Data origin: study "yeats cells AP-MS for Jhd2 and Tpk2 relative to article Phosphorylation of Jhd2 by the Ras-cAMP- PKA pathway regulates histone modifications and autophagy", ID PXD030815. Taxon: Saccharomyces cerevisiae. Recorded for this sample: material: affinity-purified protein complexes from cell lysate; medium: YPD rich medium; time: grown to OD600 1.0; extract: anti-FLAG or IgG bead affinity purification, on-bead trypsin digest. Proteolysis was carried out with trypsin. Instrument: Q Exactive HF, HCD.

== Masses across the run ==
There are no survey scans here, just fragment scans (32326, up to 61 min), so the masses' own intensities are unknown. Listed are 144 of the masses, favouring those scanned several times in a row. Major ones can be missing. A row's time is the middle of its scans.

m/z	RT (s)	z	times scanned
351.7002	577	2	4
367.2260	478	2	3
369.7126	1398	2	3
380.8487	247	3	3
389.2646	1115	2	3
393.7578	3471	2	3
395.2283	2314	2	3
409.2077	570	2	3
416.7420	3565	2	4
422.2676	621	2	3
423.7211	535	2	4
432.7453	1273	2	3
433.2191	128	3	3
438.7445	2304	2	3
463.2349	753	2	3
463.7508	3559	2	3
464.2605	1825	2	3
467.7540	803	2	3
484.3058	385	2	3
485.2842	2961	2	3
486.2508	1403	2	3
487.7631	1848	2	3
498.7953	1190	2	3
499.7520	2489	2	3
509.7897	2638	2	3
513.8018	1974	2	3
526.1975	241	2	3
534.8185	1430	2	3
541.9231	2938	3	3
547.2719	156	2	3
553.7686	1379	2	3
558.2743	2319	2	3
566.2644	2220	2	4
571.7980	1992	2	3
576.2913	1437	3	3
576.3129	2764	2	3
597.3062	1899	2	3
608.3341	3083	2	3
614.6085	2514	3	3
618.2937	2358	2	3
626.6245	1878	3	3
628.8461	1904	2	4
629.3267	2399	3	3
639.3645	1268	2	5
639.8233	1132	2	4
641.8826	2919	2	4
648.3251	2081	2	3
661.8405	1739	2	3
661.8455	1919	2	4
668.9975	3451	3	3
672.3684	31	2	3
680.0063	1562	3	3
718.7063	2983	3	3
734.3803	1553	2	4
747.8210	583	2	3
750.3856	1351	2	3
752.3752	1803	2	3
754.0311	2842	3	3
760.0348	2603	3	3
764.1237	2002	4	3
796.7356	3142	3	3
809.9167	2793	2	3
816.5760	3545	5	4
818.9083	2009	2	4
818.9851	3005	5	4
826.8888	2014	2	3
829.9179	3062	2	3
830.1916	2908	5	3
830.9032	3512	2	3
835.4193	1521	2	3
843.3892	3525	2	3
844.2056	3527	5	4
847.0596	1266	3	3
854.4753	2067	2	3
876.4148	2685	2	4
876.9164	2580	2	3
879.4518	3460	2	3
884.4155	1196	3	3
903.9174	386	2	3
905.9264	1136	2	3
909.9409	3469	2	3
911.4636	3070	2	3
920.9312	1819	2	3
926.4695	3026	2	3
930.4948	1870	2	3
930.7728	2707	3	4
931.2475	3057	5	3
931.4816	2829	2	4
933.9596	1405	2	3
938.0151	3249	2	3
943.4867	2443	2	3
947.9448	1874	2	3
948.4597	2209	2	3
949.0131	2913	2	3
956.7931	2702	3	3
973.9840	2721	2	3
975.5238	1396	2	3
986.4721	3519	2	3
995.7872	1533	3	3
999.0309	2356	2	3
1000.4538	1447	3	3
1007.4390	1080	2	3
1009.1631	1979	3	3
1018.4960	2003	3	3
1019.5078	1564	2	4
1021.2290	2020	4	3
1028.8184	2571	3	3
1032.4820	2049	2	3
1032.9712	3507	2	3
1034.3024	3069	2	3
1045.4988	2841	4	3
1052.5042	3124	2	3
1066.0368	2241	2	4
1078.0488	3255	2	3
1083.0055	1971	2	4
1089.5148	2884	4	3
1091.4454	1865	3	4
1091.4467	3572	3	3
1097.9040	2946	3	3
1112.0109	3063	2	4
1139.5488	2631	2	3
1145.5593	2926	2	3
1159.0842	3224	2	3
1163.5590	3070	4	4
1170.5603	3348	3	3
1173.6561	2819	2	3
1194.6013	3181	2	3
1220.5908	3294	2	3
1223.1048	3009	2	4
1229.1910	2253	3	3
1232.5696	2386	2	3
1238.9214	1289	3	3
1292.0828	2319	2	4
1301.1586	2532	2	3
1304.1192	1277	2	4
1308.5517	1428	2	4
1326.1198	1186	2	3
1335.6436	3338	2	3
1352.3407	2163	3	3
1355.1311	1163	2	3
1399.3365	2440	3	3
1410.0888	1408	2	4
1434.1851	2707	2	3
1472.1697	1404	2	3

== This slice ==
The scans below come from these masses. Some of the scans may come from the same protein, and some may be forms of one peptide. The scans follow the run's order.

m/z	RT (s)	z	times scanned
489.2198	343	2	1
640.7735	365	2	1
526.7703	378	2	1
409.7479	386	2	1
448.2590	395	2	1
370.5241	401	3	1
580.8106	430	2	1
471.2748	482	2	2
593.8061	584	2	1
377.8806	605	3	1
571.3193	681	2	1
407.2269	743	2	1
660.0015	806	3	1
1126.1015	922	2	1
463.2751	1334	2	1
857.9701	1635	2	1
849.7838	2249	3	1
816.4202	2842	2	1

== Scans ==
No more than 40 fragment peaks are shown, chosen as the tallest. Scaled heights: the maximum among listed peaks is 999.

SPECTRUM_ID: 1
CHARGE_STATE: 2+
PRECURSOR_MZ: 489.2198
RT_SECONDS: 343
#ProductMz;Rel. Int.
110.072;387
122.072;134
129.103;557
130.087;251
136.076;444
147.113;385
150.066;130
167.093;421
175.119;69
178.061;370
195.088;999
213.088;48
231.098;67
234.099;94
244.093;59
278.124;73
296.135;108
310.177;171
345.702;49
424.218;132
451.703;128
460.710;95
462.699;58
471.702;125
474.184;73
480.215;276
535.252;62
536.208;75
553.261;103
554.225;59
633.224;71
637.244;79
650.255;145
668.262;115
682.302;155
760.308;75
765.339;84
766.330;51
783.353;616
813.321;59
Labelled peaks: y1 +K (147.113), y2 +Y (310.177), y3 +N (424.218), y4 +E (553.261), y5 +E (682.302), y6 +T (783.353), y7²⁺ +H (460.710), b2 +GH (195.088), b3 +T (296.135), b5 +EE (554.225), b6 +N (668.262), y1-H2O (129.103), y1-NH3 (130.087), y4-H2O (535.252), y6-H2O (765.339), y6-NH3 (766.330), y7-H2O²⁺ (451.703), b3-H2O (278.124), b5-H2O (536.208), b6-H2O (650.255), b7-H2O (813.321), a2 (167.093), parent-H2O²⁺ (480.215), internal TE-H2O (213.088), internal TE (231.098), internal EN (244.093), internal TEEN (474.184), Imm-H (110.072), Imm-Y (136.076)
Proposed sequence: GHTEENYK
Confidence in the match: very strong, 99%

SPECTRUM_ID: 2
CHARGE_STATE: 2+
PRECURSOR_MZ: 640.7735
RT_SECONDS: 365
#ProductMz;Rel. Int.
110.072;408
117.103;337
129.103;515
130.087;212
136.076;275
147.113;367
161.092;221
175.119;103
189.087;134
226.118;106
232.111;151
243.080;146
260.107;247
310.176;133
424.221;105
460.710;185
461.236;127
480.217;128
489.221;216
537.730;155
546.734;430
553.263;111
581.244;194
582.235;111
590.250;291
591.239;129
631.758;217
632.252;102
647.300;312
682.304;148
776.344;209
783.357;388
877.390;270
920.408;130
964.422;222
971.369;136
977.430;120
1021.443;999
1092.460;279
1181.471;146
Labelled peaks: y1 +K (147.113), y4 +NAE (461.236), y6 +GE (647.300), y7 +E (776.344), y8 +T (877.390), y9 +S (964.422), y10 +G (1021.443), y11 +C(cam) (1181.471), y11²⁺ (591.239), b2 +VC(cam) (260.107), y1-H2O (129.103), y1-NH3 (130.087), y11-H2O²⁺ (582.235), a2 (232.111), internal ST-CO (161.092), internal ST (189.087)
Proposed sequence: VC(cam)GSTEGENAEK
Confidence in the match: very strong, 99%

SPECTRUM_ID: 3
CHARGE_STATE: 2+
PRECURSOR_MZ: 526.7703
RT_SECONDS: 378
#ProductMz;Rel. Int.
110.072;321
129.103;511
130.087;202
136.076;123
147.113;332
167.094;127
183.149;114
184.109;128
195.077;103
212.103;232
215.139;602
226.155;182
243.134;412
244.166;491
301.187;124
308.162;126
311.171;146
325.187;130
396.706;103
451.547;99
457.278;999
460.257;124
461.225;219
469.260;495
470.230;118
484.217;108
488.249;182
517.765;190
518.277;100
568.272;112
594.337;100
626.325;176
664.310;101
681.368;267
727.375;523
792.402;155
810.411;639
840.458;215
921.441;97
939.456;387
Labelled peaks: y1 +K (147.113), y4 +PNV (457.278), y5 +H (594.337), y6 +S (681.368), y7 +E (810.411), y8 +E (939.456), y8²⁺ (470.230), b2 +LE (243.134), y1-H2O (129.103), y1-NH3 (130.087), y7-H2O (792.402), y7-H2O²⁺ (396.706), y8-H2O (921.441), y8-H2O²⁺ (461.225), a2 (215.139), parent-H2O²⁺ (517.765), internal PN-CO (184.109), internal PN (212.103), internal PNV (311.171), Imm-H (110.072)
Proposed sequence: LEESHPNVK
Confidence in the match: very strong, 99%

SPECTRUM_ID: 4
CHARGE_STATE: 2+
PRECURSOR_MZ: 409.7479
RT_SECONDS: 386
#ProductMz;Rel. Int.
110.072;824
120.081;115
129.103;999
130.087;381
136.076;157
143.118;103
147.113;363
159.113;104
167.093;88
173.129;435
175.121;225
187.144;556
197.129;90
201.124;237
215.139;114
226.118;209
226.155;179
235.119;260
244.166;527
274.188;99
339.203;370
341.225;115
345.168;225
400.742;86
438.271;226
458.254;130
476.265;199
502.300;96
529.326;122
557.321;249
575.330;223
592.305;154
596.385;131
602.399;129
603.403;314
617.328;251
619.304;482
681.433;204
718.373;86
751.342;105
Labelled peaks: y1 +K (147.113), y2 +P (244.166), y6 (681.433), b2 +HP (235.119), b4 +QI (476.265), b5 +V (575.330), y1-H2O (129.103), y1-NH3 (130.087), y2-H2O (226.155), b3-H2O (345.168), b4-H2O (458.254), b5-H2O (557.321), parent-H2O²⁺ (400.742), internal PQI (339.203), internal PQIV (438.271), Imm-H (110.072)
Proposed sequence: HPQIVPK
Confidence in the match: very strong, 99%

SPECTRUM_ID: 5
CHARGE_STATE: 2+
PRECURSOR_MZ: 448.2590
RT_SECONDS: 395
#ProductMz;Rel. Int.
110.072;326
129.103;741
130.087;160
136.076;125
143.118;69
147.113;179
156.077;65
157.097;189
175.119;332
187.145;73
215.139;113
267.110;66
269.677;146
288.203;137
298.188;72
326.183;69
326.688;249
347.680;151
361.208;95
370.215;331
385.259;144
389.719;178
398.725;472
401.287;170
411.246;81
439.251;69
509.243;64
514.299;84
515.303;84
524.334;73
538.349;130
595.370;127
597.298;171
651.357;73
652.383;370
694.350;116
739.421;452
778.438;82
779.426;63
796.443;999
Labelled peaks: y1 +R (175.119), y2 +L (288.203), y3 +I (401.287), y4 +H (538.349), y4²⁺ (269.677), y5 +G (595.370), y5²⁺ (298.188), y6 +G (652.383), y7 +S (739.421), y7²⁺ (370.215), y8 +G (796.443), y8²⁺ (398.725), b2 +VG (157.097), y8-H2O (778.438), y8-H2O²⁺ (389.719), a2 (129.103), parent-H2O²⁺ (439.251), Imm-H (110.072)
Proposed sequence: VGSGGHILR
Confidence in the match: very strong, 99%

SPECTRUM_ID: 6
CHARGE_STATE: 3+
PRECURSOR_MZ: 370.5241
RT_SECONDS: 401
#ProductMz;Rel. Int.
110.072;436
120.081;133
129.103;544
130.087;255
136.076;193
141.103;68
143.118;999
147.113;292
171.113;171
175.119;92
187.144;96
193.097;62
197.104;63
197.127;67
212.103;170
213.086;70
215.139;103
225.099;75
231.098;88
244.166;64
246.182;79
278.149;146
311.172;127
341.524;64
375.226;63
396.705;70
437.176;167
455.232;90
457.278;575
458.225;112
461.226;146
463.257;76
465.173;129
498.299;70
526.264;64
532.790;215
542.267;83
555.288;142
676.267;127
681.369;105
Relative to scan 3, this peptide measures about 57.02 Da heavier. Recurring here: scan 3's y1, y4 and y6.
Labelled peaks: y1 +K (147.113), y2 +V (246.182), y4 +PN (457.278), y6 +SH (681.369), b2 +GL (171.113), y1-H2O (129.103), y1-NH3 (130.087), y7-H2O²⁺ (396.705), y8-H2O²⁺ (461.226), a2 (143.118), parent²⁺ (555.288), internal SH-CO (197.104), internal PN (212.103), internal SH (225.099), internal PNV (311.172), Imm-H (110.072)
Proposed sequence: GLEESHPNVK
Confidence in the match: very strong, 99%

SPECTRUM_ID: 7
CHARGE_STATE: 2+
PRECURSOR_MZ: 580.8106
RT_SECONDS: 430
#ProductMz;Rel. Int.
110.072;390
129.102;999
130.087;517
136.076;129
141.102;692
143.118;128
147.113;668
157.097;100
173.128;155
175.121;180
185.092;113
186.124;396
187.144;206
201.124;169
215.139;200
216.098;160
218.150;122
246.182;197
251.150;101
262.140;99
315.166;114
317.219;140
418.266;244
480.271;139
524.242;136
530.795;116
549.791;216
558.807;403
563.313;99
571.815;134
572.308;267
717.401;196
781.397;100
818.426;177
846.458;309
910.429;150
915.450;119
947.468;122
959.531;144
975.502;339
Labelled peaks: y1 +K (147.113), y2 +V (246.182), y3 +A (317.219), y4 +T (418.266), y8 (846.458), y9 +E (975.502), b1 +(cam)-K (186.124), b2 +E (315.166), b8 (915.450), y1-H2O (129.102), y1-NH3 (130.087)
Proposed sequence: (cam)-KEEALDTAVK
Confidence in the match: weak, 50%
Alternatives: K(cam)EEALDTAVK (weak, 40%)

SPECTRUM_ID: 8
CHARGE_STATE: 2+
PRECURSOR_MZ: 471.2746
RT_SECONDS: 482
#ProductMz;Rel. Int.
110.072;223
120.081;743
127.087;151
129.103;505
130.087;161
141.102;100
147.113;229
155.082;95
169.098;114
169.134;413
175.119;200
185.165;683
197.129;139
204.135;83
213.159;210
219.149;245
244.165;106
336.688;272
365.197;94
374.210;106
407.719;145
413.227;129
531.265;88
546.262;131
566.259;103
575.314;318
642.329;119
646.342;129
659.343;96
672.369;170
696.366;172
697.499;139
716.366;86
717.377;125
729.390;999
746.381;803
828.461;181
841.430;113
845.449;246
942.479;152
Labelled peaks: y1 +K (147.113), y6 (575.314), y7 +P (672.369), y7²⁺ (336.688), y8 +G (729.390), y8²⁺ (365.197), y9 +V (828.461), b2 +IV (213.159), y1-H2O (129.103), y1-NH3 (130.087), a2 (185.165)
Proposed sequence: IVGPGGSNIK
Confidence in the match: very strong, 99%

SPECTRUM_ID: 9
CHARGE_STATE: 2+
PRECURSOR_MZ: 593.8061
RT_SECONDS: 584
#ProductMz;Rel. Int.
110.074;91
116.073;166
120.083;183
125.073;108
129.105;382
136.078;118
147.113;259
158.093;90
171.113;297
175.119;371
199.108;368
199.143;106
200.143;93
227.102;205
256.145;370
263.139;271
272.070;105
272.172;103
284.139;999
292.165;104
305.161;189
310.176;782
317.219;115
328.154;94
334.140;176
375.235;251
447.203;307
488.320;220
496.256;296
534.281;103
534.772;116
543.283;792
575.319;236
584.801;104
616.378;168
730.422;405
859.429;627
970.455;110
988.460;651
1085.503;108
Labelled peaks: y1 +R (175.119), y3 +TV (375.235), y4 +L (488.320), y5 +Q (616.378), y6 +N (730.422), y9²⁺ +PEE (543.283), b2 +TP (199.108), b3 +E (328.154), y1-NH3 (158.093), y9-H2O²⁺ (534.281), y9-NH3²⁺ (534.772), a2 (171.113), parent-H2O²⁺ (584.801)
Proposed sequence: TPEENQLTVR
Confidence in the match: very strong, 99%

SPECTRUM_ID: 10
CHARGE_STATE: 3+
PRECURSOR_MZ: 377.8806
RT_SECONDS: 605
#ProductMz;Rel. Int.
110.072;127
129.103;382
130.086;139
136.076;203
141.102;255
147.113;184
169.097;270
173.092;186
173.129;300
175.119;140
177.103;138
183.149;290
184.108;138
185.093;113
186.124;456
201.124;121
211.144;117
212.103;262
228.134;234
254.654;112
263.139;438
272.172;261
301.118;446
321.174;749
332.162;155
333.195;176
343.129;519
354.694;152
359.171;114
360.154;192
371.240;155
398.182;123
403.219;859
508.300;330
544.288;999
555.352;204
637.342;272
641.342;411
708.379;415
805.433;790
Labelled peaks: y1 +R (175.119), y2 +P (272.172), y3 +V (371.240), y3²⁺ (186.124), y4 +H (508.300), y4²⁺ (254.654), y5 +E (637.342), y6 +A (708.379), y6²⁺ (354.694), y7 +P (805.433), y7²⁺ (403.219), b2 +IN (228.134), Imm-H (110.072)
Proposed sequence: INVPAEHVPR
Confidence in the match: very strong, 99%

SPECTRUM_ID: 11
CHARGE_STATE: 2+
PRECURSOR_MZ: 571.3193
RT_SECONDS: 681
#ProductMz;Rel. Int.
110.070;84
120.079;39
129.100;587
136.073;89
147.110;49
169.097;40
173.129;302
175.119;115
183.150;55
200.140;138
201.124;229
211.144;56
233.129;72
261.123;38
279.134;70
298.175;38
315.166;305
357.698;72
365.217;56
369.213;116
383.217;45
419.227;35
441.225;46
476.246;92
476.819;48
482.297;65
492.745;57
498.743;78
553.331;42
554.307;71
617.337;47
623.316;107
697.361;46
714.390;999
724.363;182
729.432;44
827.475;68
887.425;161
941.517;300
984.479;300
Labelled peaks: y1 +R (175.119), y6 (617.337), y7 +P (714.390), y7²⁺ (357.698), y8 +I (827.475), y9 +N (941.517), b2 +TV (201.124), b3 +N (315.166), y7-NH3 (697.361), a2 (173.129), internal PA (169.097), internal IP-CO (183.150), internal IP (211.144)
Proposed sequence: TVNIPANSVAR
Confidence in the match: very strong, 99%

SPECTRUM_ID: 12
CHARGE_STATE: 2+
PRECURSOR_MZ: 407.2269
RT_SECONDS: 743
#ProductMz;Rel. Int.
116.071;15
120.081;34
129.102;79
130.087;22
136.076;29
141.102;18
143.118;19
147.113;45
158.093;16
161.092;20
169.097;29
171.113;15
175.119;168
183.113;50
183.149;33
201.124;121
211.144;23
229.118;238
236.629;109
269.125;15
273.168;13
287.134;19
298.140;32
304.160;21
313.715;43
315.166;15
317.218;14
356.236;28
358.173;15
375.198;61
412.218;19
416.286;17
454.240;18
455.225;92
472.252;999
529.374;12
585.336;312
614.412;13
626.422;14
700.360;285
Labelled peaks: y1 +R (175.119), y2 +E (304.160), y3 +A (375.198), y4 +P (472.252), y4²⁺ (236.629), y5 +I (585.336), y6 +D (700.360), b2 +ID (229.118), y1-NH3 (158.093), y2-NH3 (287.134), y3-NH3 (358.173), y4-H2O (454.240), y4-NH3 (455.225), a2 (201.124), internal PA-CO (141.102), internal PA (169.097), internal IP-CO (183.149), internal IP (211.144), internal PAE (298.140)
Proposed sequence: IDIPAER
Confidence in the match: very strong, 99%

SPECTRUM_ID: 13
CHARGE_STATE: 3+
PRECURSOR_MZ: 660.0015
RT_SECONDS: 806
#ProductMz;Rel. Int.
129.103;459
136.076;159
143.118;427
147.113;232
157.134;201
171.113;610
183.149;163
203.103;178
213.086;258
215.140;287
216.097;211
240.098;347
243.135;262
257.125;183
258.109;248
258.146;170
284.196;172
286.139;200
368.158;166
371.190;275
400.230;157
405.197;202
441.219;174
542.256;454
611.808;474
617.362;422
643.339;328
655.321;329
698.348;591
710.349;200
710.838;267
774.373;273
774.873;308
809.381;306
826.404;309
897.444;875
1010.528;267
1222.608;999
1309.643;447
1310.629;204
Labelled peaks: y1 +K (147.113), y3 +EE (405.197), y3²⁺ (203.103), y4 +H (542.256), y6 +GV (698.348), y7 +Q (826.404), y8 +A (897.444), y9 +I (1010.528), y11 +PD (1222.608), y11²⁺ (611.808), y12 +S (1309.643), y12²⁺ (655.321), b2 +VA (171.113), b3 +I (284.196), y1-H2O (129.103), y2-H2O (258.146), y7-NH3 (809.381), y13-H2O²⁺ (710.349), y13-NH3²⁺ (710.838), y14-H2O²⁺ (774.373), y14-NH3²⁺ (774.873), a2 (143.118), internal PD (213.086), internal IE-CO (215.140), internal QS (216.097), internal EQ-H2O (240.098), internal IE (243.135), internal QQ (257.125), internal EQ (258.109), internal IEQ (371.190)
Proposed sequence: VAIEQQSPDIAQGVHEEK
Confidence in the match: very strong, 99%

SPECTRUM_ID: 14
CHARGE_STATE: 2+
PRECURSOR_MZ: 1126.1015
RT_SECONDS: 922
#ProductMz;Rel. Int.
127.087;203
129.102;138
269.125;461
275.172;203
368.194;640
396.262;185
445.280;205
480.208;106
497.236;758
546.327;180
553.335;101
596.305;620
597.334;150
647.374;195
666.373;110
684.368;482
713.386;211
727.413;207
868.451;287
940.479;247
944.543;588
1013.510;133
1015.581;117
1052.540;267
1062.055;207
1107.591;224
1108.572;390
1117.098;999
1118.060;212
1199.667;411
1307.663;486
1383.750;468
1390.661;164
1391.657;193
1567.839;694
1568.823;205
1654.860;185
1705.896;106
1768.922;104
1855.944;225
Labelled peaks: y3 +GAK (275.172), y5 +GL (445.280), y6 +T (546.327), y7 +T (647.374), y10 +PSL (944.543), y11 +A (1015.581), y13 +PS (1199.667), y15 +PS (1383.750), y17 +PS (1567.839), y18 +S (1654.860), y19 +N (1768.922), y20 +S (1855.944), y23²⁺ +PAV (1062.055), b4 (396.262), b6 +SN (597.334), b7 +S (684.368), b9 +PS (868.451), b11 +PS (1052.540), b14 +PSA (1307.663), y1-H2O (129.102), parent-H2O²⁺ (1117.098)
Proposed sequence: KPAVSNSPSPSPSAPSLTTGLGAK
Confidence in the match: very strong, 99%

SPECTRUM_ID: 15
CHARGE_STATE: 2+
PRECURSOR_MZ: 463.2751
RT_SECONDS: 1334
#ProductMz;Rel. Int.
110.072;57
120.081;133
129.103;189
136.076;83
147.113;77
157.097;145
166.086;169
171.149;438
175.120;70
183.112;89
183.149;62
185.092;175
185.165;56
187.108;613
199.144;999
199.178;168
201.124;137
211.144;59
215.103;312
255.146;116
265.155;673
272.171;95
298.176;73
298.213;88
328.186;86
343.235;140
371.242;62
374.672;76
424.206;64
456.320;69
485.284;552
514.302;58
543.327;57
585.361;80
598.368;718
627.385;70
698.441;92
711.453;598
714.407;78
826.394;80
Labelled peaks: y1 +R (175.120), y2 +P (272.171), y3 +V (371.242), y4 +N (485.284), y5 +I (598.368), y6 +I (711.453), b2 +DV (215.103), b3 +I (328.186), y2-NH3 (255.146), a2 (187.108)
Proposed sequence: DVIINVPR
Confidence in the match: very strong, 99%

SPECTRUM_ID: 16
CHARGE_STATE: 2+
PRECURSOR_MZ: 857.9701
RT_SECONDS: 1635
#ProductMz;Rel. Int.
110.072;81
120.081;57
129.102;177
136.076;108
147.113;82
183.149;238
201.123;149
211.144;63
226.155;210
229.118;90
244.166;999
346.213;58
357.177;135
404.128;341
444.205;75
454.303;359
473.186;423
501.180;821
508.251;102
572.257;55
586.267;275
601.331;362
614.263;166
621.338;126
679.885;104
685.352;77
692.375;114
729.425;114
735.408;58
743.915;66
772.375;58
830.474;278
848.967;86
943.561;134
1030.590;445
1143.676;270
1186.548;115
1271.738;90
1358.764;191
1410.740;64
Labelled peaks: y5 (601.331), y6 +K (729.425), y7 +T (830.474), y8 +I (943.561), y9 +S (1030.590), y10 +L (1143.676), y11 +Q (1271.738), y12 +S (1358.764), y12²⁺ (679.885), y13²⁺ +Q (743.915), b2 +DL (229.118), b3 +Q (357.177), b4 +S (444.205), b6 +QL (685.352), y13-NH3²⁺ (735.408), a2 (201.123), parent-H2O²⁺ (848.967)
Proposed sequence: DLQSQLSITKPELSR
Confidence in the match: very strong, 99%

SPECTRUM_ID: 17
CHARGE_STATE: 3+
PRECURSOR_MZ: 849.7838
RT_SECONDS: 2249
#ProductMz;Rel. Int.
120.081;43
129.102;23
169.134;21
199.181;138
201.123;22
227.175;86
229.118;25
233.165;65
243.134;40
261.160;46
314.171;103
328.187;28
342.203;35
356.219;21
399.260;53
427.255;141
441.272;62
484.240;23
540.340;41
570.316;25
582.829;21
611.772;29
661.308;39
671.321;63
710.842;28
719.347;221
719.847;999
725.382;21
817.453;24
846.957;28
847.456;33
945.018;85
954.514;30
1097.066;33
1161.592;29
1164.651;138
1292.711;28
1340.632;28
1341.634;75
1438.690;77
Labelled peaks: y7 (817.453), y8 +H (954.514), y10 +PI (1164.651), y10²⁺ (582.829), y11 +Q (1292.711), y15²⁺ (846.957), y17²⁺ +PV (945.018), b2 +LL (227.175), b3 +E (356.219), a2 (199.181), y15²⁺+i (847.456)
Proposed sequence: LLESSEPVSEALQPIHNQLSTVR
Confidence in the match: strong, 90%

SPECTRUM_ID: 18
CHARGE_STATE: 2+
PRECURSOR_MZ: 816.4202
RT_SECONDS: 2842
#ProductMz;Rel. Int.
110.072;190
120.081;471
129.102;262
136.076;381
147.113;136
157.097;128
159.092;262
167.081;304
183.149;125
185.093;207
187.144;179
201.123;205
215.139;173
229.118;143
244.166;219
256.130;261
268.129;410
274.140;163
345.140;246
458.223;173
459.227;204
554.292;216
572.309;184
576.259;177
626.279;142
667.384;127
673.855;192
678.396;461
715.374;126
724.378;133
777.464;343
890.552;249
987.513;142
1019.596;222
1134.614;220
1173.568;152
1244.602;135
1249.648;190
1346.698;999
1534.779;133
Labelled peaks: y6 (678.396), y7 +V (777.464), y8 +L (890.552), y9 +E (1019.596), y10 +D (1134.614), y11 +D (1249.648), y12 +P (1346.698), y12²⁺ (673.855), y13²⁺ +T (724.378), y14 +S (1534.779), b2 +PS (185.093), y13-H2O²⁺ (715.374), b2-H2O (167.081), b3-H2O (268.129), a2 (157.097), Imm-F (120.081)
Proposed sequence: PSTPDDELVSFVGLR
Confidence in the match: very strong, 99%

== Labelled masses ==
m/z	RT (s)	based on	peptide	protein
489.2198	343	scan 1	GHTEENYK	-
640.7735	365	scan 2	VC(cam)GSTEGENAEK	SCP160
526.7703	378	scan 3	LEESHPNVK	SCP160
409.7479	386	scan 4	HPQIVPK	CUB1
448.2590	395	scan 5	VGSGGHILR	SCP160
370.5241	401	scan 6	GLEESHPNVK	SCP160
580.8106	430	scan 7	(cam)-KEEALDTAVK (site uncertain)	SCP160
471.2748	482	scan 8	IVGPGGSNIK	SCP160
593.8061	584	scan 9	TPEENQLTVR	SCP160
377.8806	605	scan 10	INVPAEHVPR	SCP160
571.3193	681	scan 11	TVNIPANSVAR	SCP160
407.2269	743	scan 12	IDIPAER	SCP160
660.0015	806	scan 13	VAIEQQSPDIAQGVHEEK	SAM1
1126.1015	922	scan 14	KPAVSNSPSPSPSAPSLTTGLGAK	SCP160
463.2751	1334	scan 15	DVIINVPR	SCP160
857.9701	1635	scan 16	DLQSQLSITKPELSR	SCP160
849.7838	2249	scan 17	LLESSEPVSEALQPIHNQLSTVR	CUB1
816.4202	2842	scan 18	PSTPDDELVSFVGLR	SCP160

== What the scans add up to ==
- Scans 2, 3, 5, 6, 7, 8, 9, 10, 11, 12, 14, 15, 16 and 18: 14 peptides of Protein SCP160 (SCP160, P06105). These scans cover residues 79-102, 116-130, 358-372, 422-431, 602-611, 638-648, 787-796, 877-885, 944-950, 1066-1077, 1130-1139, 1168-1177 and 1184-1191 of its 1222 residues.
- Scans 4 and 17: 2 peptides of Cu(2+) suppressing and bleomycin sensitive protein 1 (CUB1, Q08977). These scans cover residues 9-15 and 421-443 of its 551 residues.